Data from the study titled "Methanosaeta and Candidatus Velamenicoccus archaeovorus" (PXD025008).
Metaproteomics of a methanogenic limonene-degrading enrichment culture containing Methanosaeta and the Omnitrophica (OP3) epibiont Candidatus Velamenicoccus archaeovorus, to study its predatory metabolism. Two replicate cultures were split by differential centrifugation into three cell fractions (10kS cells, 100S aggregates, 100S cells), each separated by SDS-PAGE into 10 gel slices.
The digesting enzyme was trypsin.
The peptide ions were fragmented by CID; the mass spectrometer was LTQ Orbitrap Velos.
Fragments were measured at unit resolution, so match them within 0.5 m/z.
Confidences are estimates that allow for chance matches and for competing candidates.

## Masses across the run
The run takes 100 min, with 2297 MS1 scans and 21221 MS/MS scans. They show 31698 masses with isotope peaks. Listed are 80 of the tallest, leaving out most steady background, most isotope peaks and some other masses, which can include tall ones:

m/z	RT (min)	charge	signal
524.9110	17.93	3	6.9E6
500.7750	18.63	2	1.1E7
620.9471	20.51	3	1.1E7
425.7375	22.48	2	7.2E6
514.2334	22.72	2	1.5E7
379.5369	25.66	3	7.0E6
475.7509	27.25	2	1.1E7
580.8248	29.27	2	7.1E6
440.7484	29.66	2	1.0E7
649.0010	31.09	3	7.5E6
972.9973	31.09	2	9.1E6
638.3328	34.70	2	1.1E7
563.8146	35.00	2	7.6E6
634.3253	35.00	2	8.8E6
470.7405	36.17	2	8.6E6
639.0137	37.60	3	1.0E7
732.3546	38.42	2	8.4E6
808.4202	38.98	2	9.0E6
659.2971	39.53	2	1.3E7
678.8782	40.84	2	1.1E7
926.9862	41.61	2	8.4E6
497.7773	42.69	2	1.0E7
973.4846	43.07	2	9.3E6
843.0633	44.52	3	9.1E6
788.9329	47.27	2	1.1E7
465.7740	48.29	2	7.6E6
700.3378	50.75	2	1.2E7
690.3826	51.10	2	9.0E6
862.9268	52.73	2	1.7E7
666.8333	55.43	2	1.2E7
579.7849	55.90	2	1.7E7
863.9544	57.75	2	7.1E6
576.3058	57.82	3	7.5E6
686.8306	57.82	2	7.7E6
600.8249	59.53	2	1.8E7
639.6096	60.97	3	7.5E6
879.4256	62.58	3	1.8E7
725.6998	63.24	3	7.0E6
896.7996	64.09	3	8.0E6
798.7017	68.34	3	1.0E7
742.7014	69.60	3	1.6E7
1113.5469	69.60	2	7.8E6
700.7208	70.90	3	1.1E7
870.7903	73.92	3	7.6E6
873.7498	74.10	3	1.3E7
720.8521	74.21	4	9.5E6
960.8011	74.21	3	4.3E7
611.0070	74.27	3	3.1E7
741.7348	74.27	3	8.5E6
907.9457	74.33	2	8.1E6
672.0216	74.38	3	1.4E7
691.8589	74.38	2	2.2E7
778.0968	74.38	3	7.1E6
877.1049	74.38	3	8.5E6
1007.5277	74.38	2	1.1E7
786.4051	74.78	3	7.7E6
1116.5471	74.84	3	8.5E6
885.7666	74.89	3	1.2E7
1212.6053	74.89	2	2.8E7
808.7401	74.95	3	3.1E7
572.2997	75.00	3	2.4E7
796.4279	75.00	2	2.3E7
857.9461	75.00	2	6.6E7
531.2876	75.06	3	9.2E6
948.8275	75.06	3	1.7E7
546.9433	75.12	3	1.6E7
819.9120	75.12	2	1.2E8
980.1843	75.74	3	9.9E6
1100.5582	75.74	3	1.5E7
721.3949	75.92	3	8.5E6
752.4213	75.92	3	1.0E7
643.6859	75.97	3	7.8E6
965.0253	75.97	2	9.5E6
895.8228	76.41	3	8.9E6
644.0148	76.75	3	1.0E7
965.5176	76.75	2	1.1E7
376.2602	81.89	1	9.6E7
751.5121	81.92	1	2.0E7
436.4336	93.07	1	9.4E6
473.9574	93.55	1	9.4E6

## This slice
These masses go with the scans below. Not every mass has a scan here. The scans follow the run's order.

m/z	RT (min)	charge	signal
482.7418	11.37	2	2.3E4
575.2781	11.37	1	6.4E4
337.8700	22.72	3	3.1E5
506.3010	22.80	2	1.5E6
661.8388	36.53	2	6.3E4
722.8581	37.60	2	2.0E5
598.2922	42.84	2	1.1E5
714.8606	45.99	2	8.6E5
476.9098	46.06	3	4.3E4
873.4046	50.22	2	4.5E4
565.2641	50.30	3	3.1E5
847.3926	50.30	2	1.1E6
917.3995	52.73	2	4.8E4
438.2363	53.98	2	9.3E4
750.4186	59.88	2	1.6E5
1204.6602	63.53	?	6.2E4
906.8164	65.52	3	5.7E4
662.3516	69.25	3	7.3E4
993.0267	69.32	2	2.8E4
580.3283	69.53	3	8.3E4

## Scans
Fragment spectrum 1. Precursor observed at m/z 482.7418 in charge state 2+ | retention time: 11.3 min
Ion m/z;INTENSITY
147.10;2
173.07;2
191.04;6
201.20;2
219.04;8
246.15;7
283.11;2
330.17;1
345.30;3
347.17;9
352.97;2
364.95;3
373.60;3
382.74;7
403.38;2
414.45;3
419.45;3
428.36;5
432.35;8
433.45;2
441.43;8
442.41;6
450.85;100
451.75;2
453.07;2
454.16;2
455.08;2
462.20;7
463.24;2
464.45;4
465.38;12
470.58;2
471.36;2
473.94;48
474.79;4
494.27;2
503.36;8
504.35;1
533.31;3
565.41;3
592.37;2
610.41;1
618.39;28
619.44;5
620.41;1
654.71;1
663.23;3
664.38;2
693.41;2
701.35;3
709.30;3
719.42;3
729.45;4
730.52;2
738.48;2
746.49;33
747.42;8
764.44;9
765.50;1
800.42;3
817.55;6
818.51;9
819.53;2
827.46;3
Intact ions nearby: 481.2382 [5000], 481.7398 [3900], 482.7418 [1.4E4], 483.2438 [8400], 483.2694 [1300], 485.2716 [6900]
Interpretation: M[Oxidation]AQDASVVK
Posterior probability: 99%
Peak identities: y1+ = 147.10, y2+ = 246.15, y3+ = 345.30, y4+ = 432.35, y5+ = 503.36, y6+ = 618.39, y7+ = 746.49, y8+ = 817.55, b2+ = 219.04, b3+ = 347.17, b4+ = 462.20, b5+ = 533.31, b7+ = 719.42, b8+ = 818.51, y7-NH3+ = 729.45, b7-H2O+ = 701.35, a2+ = 191.04, prec-H2O++ = 473.94, y4+ isotope = 433.45, b4+ isotope = 463.24, y5+ isotope = 504.35, y6+ isotope = 619.44, y7-NH3+ isotope = 730.52, y7+ isotope = 747.42, b8+ isotope = 819.53

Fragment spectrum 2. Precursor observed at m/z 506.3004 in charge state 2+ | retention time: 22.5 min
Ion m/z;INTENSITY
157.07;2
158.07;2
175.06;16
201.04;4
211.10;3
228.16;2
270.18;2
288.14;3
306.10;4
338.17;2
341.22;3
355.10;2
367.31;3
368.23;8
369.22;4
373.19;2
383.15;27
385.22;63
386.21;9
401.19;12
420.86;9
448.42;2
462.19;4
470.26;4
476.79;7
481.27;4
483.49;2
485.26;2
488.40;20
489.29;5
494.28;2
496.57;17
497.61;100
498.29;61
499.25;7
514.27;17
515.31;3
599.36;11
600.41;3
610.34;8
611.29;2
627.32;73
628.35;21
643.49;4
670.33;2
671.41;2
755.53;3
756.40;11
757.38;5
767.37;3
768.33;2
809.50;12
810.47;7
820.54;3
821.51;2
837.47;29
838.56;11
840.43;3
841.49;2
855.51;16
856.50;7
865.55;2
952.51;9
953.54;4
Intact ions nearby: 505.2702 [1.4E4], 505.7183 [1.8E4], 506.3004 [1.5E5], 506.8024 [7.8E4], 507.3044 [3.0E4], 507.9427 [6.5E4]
Interpretation: RVLEEPLR
Posterior probability: 99%
Peak identities: y1+ = 175.06, y2+ = 288.14, y3+ = 385.22, y4+ = 514.27, y6+ = 756.40, y7+ = 855.51, b3+ = 369.22, b4+ = 498.29, b5+ = 627.32, b7+ = 837.47, y1-H2O+ = 157.07, y1-NH3+ = 158.07, y2-H2O+ = 270.18, y3-H2O+ = 367.31, y3-NH3+ = 368.23, b4-NH3+ = 481.27, b5-NH3+ = 610.34, a2+ = 228.16, a3+ = 341.22, a4+ = 470.26, a5+ = 599.36, a7+ = 809.50, prec-H2O++ = 497.61, y3+ isotope = 386.21, b4+ isotope = 499.25, y4+ isotope = 515.31, b5-NH3+ isotope = 611.29, b5+ isotope = 628.35, y6+ isotope = 757.38, b7+ isotope = 838.56, y7+ isotope = 856.50

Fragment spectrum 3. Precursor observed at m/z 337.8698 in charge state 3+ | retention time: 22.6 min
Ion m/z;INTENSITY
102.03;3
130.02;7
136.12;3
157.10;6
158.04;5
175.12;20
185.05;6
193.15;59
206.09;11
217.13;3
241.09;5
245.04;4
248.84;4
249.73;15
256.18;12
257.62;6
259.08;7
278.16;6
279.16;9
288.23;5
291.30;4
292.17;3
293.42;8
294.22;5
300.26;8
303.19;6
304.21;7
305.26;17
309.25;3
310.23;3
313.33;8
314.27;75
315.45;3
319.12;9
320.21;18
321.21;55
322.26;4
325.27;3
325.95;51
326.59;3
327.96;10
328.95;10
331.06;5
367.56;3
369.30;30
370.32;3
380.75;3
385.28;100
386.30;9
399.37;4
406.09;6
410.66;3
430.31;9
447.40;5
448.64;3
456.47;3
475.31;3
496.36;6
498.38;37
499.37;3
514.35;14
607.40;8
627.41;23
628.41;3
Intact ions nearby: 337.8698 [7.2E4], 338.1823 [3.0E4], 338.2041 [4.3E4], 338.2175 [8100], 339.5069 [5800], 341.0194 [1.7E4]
Same neutral mass as scan 2, at another charge and at about the same time. The peaks in common include scan 2's b3+, b4+, b5+, y1+, y2+, y3+ and y4+.
Interpretation: RVLEEPLR
Posterior probability: 99%
Peak identities: y1+ = 175.12, y2+ = 288.23, y3+ = 385.28, y3++ = 193.15, y4+ = 514.35, b2+ = 256.18, b3+ = 369.30, b4+ = 498.38, b4++ = 249.73, b5+ = 627.41, b5++ = 314.27, y1-H2O+ = 157.10, y5-H2O++ = 313.33, b5-H2O++ = 305.26, b3+ isotope = 370.32, y3+ isotope = 386.30, b4+ isotope = 499.37, b5+ isotope = 628.41

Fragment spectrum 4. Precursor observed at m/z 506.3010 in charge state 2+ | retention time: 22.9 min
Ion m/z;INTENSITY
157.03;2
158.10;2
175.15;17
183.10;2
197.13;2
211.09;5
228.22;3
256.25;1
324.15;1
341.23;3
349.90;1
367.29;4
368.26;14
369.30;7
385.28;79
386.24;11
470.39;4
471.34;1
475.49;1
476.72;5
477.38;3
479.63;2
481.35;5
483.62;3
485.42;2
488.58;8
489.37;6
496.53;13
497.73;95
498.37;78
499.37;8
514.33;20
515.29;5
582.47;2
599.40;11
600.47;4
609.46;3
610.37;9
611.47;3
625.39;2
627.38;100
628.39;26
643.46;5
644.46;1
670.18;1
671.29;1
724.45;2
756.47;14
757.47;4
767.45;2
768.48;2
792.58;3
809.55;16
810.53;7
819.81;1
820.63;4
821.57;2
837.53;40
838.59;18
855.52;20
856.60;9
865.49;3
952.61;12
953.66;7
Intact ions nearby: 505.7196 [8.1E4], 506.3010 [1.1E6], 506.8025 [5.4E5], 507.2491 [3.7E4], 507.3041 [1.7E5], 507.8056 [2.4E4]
Same neutral mass as scan 3, in a different charge state and at about the same time. Recurring here: scan 3's b2+, b3+, b4+, b5+, y1+, y3+ and y4+.
Interpretation: RVLEEPLR
Posterior probability: 99%
Peak identities: y1+ = 175.15, y3+ = 385.28, y4+ = 514.33, y5+ = 643.46, y6+ = 756.47, y7+ = 855.52, b2+ = 256.25, b3+ = 369.30, b4+ = 498.37, b5+ = 627.38, b6+ = 724.45, b7+ = 837.53, y3-H2O+ = 367.29, y3-NH3+ = 368.26, b4-NH3+ = 481.35, b5-H2O+ = 609.46, b5-NH3+ = 610.37, b7-NH3+ = 820.63, a2+ = 228.22, a3+ = 341.23, a4+ = 470.39, a5+ = 599.40, a7+ = 809.55, prec-H2O++ = 497.73, y3+ isotope = 386.24, b4+ isotope = 499.37, y4+ isotope = 515.29, b5-NH3+ isotope = 611.47, b5+ isotope = 628.39, y5+ isotope = 644.46, y6+ isotope = 757.47, b7-NH3+ isotope = 821.57, b7+ isotope = 838.59, y7+ isotope = 856.60

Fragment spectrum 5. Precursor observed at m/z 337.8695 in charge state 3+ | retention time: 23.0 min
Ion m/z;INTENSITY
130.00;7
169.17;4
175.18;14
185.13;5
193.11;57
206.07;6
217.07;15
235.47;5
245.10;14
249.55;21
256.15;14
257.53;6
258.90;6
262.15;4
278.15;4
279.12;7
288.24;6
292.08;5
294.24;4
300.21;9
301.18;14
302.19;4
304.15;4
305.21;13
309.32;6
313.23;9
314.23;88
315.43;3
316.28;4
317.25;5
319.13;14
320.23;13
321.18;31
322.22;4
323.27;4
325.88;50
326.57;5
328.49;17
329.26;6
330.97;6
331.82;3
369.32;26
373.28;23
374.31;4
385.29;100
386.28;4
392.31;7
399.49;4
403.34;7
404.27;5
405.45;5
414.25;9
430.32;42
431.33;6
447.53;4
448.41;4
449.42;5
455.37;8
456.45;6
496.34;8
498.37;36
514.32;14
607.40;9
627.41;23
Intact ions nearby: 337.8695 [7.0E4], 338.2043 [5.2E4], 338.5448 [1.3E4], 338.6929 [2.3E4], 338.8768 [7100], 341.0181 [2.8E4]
Same neutral mass as scan 2, at another charge and at about the same time. Shared peaks include that scan's b3+, b4+, b5+, y1+, y2+, y3+ and y4+.
Interpretation: RVLEEPLR
Posterior probability: 99%
Peak identities: y1+ = 175.18, y2+ = 288.24, y3+ = 385.29, y3++ = 193.11, y4+ = 514.32, b2+ = 256.15, b3+ = 369.32, b4+ = 498.37, b5+ = 627.41, b5++ = 314.23, y5-H2O++ = 313.23, b5-H2O++ = 305.21, y3+ isotope = 386.28

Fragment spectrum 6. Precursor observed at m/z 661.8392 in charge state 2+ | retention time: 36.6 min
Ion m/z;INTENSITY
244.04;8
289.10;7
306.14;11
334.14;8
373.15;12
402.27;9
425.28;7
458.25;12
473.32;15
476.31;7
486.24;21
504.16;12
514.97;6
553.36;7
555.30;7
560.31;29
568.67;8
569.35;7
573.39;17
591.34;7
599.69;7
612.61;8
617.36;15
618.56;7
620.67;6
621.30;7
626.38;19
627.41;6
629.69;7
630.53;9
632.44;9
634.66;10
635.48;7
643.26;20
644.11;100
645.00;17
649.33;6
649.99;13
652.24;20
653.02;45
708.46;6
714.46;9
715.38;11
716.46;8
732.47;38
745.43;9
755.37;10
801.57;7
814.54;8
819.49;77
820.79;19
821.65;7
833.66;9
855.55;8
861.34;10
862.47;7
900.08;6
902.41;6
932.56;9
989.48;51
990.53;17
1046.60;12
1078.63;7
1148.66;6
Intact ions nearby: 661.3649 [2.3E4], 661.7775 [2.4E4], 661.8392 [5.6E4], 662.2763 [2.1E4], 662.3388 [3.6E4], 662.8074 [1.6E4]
Interpretation: EFGGLSATSAQVR
Posterior probability: 99%
Peak identities: y3+ = 402.27, y4+ = 473.32, y5+ = 560.31, y7+ = 732.47, y8+ = 819.49, y9+ = 932.56, y10+ = 989.48, y11+ = 1046.60, b3+ = 334.14, b5+ = 504.16, b6+ = 591.34, b12+ = 1148.66, y7-H2O+ = 714.46, y7-NH3+ = 715.38, y8-H2O+ = 801.57, b4-H2O+ = 373.15, b5-H2O+ = 486.24, b6-H2O+ = 573.39, b8-H2O+ = 745.43, a3+ = 306.14, a5+ = 476.31, prec-H2O++ = 653.02, y10+ isotope = 990.53

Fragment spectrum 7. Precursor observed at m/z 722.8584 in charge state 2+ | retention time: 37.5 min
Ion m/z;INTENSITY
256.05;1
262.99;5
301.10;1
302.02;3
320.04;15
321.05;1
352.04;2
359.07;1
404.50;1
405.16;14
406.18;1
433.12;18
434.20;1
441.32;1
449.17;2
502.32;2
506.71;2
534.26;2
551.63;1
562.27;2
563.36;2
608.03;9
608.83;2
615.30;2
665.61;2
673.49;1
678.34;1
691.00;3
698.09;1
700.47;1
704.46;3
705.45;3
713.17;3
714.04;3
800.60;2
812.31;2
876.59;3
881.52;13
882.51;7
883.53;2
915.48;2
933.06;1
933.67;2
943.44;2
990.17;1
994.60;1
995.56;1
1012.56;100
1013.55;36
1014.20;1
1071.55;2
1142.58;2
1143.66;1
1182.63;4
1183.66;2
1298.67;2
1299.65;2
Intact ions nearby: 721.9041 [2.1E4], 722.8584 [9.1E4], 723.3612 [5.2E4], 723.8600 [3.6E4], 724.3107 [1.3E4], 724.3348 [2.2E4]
Interpretation: DM[Oxidation]GLPDANIQQVK
Posterior probability: 99%
Peak identities: y4+ = 502.32, y5+ = 615.30, y7+ = 800.60, y9+ = 1012.56, y11+ = 1182.63, b2+ = 262.99, b3+ = 320.04, b4+ = 433.12, b9+ = 943.44, b3-H2O+ = 302.02, a4+ = 405.16, b4+ isotope = 434.20, y9+ isotope = 1013.55, y11+ isotope = 1183.66

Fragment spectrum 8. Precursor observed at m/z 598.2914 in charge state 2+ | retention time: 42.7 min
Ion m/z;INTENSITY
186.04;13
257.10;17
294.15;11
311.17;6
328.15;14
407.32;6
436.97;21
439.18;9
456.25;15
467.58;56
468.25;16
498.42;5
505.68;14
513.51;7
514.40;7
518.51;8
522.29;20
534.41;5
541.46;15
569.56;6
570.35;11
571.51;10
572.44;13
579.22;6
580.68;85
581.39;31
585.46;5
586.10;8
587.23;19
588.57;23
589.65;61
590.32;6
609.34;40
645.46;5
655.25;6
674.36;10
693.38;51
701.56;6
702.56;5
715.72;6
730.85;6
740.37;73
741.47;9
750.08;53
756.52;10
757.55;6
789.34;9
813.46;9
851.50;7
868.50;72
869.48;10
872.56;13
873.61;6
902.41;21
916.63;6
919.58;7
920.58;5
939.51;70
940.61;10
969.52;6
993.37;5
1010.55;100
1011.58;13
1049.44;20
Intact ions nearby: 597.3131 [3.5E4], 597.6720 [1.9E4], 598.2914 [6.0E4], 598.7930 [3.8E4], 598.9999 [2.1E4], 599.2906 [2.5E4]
Interpretation: GQAAQMSDIFK
Posterior probability: 99%
Peak identities: y2+ = 294.15, y3+ = 407.32, y4+ = 522.29, y5+ = 609.34, y6+ = 740.37, y7+ = 868.50, y8+ = 939.51, y9+ = 1010.55, y9++ = 505.68, b2+ = 186.04, b3+ = 257.10, b4+ = 328.15, b5+ = 456.25, b6+ = 587.23, b7+ = 674.36, b8+ = 789.34, b9+ = 902.41, b10+ = 1049.44, y7-NH3+ = 851.50, b4-NH3+ = 311.17, b5-NH3+ = 439.18, prec-H2O++ = 589.65, y6+ isotope = 741.47, y7+ isotope = 869.48, y8+ isotope = 940.61, y9+ isotope = 1011.58

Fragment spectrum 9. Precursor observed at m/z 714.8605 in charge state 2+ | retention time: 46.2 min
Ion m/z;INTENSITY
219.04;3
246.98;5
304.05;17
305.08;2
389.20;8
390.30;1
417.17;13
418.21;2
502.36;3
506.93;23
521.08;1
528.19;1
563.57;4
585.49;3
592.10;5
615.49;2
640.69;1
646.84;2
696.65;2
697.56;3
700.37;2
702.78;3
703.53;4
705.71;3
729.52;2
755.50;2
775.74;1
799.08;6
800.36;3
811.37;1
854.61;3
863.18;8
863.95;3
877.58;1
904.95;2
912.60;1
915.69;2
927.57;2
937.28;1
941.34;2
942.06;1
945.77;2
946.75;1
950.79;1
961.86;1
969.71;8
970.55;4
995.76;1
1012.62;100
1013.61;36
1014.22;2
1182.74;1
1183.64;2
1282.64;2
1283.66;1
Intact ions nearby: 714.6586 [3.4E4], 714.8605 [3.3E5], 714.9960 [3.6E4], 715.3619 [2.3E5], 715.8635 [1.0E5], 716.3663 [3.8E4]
Against scan 7, the neutral mass is about 16.00 Da lighter. The peaks in common include scan 7's y4+, y7+ and y9+. Shifted by that mass: that scan's b2+ to 246.98, b3+ to 304.05, b4+ to 417.17.
Interpretation: DMGLPDANIQQVK
Posterior probability: 99%
Peak identities: y4+ = 502.36, y7+ = 800.36, y9+ = 1012.62, y9++ = 506.93, y10++ = 563.57, y11++ = 592.10, b2+ = 246.98, b3+ = 304.05, b4+ = 417.17, a2+ = 219.04, a4+ = 389.20, prec-H2O++ = 705.71, b4+ isotope = 418.21, y9+ isotope = 1013.61

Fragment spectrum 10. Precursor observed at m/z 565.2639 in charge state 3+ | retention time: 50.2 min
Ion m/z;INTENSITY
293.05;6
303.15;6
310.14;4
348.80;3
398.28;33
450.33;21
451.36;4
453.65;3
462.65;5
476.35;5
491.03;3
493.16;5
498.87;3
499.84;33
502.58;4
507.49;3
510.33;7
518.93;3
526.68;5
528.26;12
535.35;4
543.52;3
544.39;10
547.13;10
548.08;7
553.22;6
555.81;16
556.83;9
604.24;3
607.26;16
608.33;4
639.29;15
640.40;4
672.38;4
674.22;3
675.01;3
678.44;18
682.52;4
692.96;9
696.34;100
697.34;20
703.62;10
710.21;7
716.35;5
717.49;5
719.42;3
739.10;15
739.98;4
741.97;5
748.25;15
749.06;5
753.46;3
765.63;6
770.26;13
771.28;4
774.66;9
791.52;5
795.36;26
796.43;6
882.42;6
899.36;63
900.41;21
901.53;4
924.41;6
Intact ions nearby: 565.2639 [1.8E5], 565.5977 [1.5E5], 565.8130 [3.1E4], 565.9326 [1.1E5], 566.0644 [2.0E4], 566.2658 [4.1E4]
Interpretation: VVNYMYEVGEEAYK
Posterior probability: 99%
Peak identities: y2+ = 310.14, y4+ = 510.33, y5+ = 639.29, y6+ = 696.34, y7+ = 795.36, y7++ = 398.28, y8+ = 924.41, y8++ = 462.65, y9++ = 544.39, y12++ = 748.25, b4+ = 476.35, b5+ = 607.26, b6+ = 770.26, b7+ = 899.36, b7++ = 450.33, b8++ = 499.84, b9++ = 528.26, b12++ = 692.96, b13++ = 774.66, y4-NH3+ = 493.16, b5+ isotope = 608.33, y5+ isotope = 640.40, y6+ isotope = 697.34, b6+ isotope = 771.28, y7+ isotope = 796.43, b7+ isotope = 900.41

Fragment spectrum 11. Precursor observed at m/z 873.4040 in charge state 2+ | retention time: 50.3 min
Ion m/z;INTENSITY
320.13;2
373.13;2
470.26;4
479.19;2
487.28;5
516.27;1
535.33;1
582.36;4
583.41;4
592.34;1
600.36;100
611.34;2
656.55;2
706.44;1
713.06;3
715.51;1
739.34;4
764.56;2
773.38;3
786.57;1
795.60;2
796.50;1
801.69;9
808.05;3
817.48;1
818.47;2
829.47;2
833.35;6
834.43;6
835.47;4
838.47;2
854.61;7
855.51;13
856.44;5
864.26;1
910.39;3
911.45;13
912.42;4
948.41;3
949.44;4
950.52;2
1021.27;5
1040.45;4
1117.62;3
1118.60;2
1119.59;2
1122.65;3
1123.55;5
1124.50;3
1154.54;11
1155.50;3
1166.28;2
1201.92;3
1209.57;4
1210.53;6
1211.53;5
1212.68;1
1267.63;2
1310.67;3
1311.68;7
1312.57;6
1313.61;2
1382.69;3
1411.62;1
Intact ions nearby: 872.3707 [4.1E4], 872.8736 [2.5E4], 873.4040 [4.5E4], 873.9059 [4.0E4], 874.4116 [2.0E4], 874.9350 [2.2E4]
Interpretation: LSYDINEGDGAFYGPK
Posterior probability: 99%
Peak identities: y7+ = 739.34, y8+ = 854.61, y9+ = 911.45, y10+ = 1040.45, y11+ = 1154.54, y12+ = 1267.63, y13+ = 1382.69, y14++ = 773.38, b11-H2O+ = 1117.62, y9+ isotope = 912.42, y11+ isotope = 1155.50

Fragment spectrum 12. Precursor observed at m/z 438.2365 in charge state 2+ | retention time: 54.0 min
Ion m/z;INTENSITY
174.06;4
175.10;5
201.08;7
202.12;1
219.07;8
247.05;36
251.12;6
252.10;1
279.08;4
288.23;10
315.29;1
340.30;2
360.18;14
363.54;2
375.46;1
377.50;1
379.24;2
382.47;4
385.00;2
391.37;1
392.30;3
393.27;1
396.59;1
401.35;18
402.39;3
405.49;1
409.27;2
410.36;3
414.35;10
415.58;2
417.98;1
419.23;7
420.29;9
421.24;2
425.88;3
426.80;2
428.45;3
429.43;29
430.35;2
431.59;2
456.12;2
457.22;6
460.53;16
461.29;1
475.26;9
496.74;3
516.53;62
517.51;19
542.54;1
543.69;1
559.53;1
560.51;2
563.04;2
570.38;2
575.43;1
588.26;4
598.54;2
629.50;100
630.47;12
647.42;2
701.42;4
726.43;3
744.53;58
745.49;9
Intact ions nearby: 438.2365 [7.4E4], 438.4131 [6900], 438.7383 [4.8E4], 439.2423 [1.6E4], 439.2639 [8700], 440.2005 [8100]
Interpretation: MDLDILR
Posterior probability: 99%
Peak identities: y1+ = 175.10, y2+ = 288.23, y3+ = 401.35, y4+ = 516.53, y5+ = 629.50, y6+ = 744.53, b2+ = 247.05, b3+ = 360.18, b4+ = 475.26, b5+ = 588.26, b6+ = 701.42, y6-H2O+ = 726.43, b4-H2O+ = 457.22, b5-H2O+ = 570.38, a2+ = 219.07, prec-H2O++ = 429.43, y3+ isotope = 402.39, y4+ isotope = 517.51, y5+ isotope = 630.47, y6+ isotope = 745.49

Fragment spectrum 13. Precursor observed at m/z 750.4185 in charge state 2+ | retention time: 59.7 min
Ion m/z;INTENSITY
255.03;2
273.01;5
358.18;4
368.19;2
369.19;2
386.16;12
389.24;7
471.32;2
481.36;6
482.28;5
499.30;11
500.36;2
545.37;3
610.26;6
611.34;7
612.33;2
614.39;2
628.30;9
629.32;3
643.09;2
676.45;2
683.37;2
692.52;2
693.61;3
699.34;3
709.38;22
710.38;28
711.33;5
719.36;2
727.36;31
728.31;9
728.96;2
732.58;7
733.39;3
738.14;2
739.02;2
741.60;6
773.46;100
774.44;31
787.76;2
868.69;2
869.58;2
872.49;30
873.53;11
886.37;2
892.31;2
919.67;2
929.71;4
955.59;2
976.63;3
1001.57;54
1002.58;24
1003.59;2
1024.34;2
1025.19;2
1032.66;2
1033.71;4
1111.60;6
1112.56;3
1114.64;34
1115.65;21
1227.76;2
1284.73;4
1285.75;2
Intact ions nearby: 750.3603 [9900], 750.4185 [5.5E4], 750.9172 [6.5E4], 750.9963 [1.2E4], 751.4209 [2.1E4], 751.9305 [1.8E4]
Interpretation: NTGLIEVPMGVTLR
Posterior probability: 99%
Peak identities: y3+ = 389.24, y5+ = 545.37, y6+ = 676.45, y7+ = 773.46, y8+ = 872.49, y9+ = 1001.57, y10+ = 1114.64, y11+ = 1227.76, y11++ = 614.39, y12+ = 1284.73, y12++ = 643.09, y13++ = 693.61, b3+ = 273.01, b4+ = 386.16, b5+ = 499.30, b6+ = 628.30, b7+ = 727.36, b9+ = 955.59, b11+ = 1111.60, b4-H2O+ = 368.19, b5-H2O+ = 481.36, b6-H2O+ = 610.26, b6-NH3+ = 611.34, b7-H2O+ = 709.38, b7-NH3+ = 710.38, a4+ = 358.18, prec-H2O++ = 741.60, b5+ isotope = 500.36, b6-NH3+ isotope = 612.33, b6+ isotope = 629.32, b7-NH3+ isotope = 711.33, b7+ isotope = 728.31, y7+ isotope = 774.44, y8+ isotope = 873.53, y9+ isotope = 1002.58, b11+ isotope = 1112.56, y10+ isotope = 1115.65, y12+ isotope = 1285.75

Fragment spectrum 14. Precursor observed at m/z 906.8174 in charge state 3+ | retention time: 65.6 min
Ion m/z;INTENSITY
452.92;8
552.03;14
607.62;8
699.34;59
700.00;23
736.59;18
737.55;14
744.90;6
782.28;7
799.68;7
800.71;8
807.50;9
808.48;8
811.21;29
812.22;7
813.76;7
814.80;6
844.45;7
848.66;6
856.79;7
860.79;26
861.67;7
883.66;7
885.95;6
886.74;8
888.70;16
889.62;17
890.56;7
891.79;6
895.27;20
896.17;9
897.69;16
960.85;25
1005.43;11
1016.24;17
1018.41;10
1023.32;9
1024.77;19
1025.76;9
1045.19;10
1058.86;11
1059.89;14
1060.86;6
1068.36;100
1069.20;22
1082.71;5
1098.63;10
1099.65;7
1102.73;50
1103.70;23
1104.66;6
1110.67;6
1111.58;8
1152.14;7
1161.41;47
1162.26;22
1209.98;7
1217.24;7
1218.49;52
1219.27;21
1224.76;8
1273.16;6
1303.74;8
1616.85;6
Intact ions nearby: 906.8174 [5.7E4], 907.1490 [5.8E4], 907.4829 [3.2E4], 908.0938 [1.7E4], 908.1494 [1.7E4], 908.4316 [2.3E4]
Interpretation: LGINWSQSLVFNEQPTPAPHTLIR
Posterior probability: 99%
Peak identities: y6+ = 736.59, y7+ = 807.50, y8++ = 452.92, y9+ = 1005.43, y10+ = 1102.73, y10++ = 552.03, y14++ = 811.21, y15++ = 860.79, y17++ = 960.85, y18++ = 1024.77, y19++ = 1068.36, y20++ = 1161.41, y21++ = 1218.49, b10+ = 1098.63, b13++ = 744.90, b14+ = 1616.85, y20-H2O++ = 1152.14, b15-H2O++ = 848.66, b10+ isotope = 1099.65, y10+ isotope = 1103.70

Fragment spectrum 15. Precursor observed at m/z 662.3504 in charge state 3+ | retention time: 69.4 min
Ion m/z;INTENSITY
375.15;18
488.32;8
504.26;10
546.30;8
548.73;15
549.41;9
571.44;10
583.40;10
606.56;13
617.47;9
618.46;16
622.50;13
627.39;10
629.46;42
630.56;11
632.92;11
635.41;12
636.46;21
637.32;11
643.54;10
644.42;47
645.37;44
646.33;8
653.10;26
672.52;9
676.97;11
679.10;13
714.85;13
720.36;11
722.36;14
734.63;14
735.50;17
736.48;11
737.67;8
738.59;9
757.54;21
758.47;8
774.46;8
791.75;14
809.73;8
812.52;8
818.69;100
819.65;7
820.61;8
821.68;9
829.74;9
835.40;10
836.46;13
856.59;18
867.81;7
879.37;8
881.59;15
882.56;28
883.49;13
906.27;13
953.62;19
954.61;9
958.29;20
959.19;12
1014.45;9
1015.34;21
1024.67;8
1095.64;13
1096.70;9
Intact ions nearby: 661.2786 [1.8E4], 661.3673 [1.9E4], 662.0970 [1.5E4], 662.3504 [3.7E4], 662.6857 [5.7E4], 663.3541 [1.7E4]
Interpretation: SYVPVIDDPEIQPIMLR
Posterior probability: 90%
Peak identities: y5+ = 629.46, y6+ = 757.54, y9++ = 548.73, y10++ = 606.56, y12++ = 720.36, y14++ = 818.69, y15++ = 867.81, b5+ = 546.30, b7+ = 774.46, b12++ = 679.10, b16++ = 906.27, y14-H2O++ = 809.73, y5+ isotope = 630.56, y6+ isotope = 758.47

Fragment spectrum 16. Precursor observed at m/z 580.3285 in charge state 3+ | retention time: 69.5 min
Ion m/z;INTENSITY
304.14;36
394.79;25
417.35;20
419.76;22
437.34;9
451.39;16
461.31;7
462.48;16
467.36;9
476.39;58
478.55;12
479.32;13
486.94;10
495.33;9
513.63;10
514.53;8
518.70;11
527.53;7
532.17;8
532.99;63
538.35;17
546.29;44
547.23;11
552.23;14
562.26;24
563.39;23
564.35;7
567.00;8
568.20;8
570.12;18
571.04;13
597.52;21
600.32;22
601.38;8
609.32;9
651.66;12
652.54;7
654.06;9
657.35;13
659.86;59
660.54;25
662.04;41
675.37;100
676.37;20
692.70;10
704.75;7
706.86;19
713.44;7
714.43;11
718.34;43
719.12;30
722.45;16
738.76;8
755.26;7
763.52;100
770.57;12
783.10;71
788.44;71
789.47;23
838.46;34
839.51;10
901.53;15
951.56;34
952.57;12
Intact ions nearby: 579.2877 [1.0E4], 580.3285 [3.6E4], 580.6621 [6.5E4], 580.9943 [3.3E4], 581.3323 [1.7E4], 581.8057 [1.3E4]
Interpretation: TKPQAVAAAIIEELER
Posterior probability: 99%
Peak identities: y2+ = 304.14, y3+ = 417.35, y4+ = 546.29, y5+ = 675.37, y6+ = 788.44, y6++ = 394.79, y7+ = 901.53, y7++ = 451.39, y8++ = 486.94, y13++ = 706.86, y14++ = 755.26, b9+ = 838.46, b9++ = 419.76, b10+ = 951.56, b10++ = 476.39, b11++ = 532.99, b12++ = 597.52, b13++ = 662.04, b14++ = 718.34, b15++ = 783.10, y5-H2O+ = 657.35, y4+ isotope = 547.23, y5+ isotope = 676.37, y6+ isotope = 789.47, b9+ isotope = 839.51, b10+ isotope = 952.57

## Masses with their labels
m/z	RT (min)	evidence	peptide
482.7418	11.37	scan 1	M[Oxidation]AQDASVVK
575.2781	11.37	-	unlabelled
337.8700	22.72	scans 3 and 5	RVLEEPLR
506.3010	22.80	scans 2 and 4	RVLEEPLR
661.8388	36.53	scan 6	EFGGLSATSAQVR
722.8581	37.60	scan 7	DM[Oxidation]GLPDANIQQVK
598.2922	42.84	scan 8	GQAAQMSDIFK
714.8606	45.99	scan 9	DMGLPDANIQQVK
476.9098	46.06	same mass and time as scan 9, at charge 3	DMGLPDANIQQVK
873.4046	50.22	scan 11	LSYDINEGDGAFYGPK
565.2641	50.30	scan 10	VVNYMYEVGEEAYK
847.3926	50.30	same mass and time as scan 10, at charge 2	VVNYMYEVGEEAYK
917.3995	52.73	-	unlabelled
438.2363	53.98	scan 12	MDLDILR
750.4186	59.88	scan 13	NTGLIEVPMGVTLR
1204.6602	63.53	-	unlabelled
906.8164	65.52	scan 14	LGINWSQSLVFNEQPTPAPHTLIR
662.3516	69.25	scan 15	SYVPVIDDPEIQPIMLR
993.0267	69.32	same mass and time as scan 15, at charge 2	SYVPVIDDPEIQPIMLR
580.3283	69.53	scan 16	TKPQAVAAAIIEELER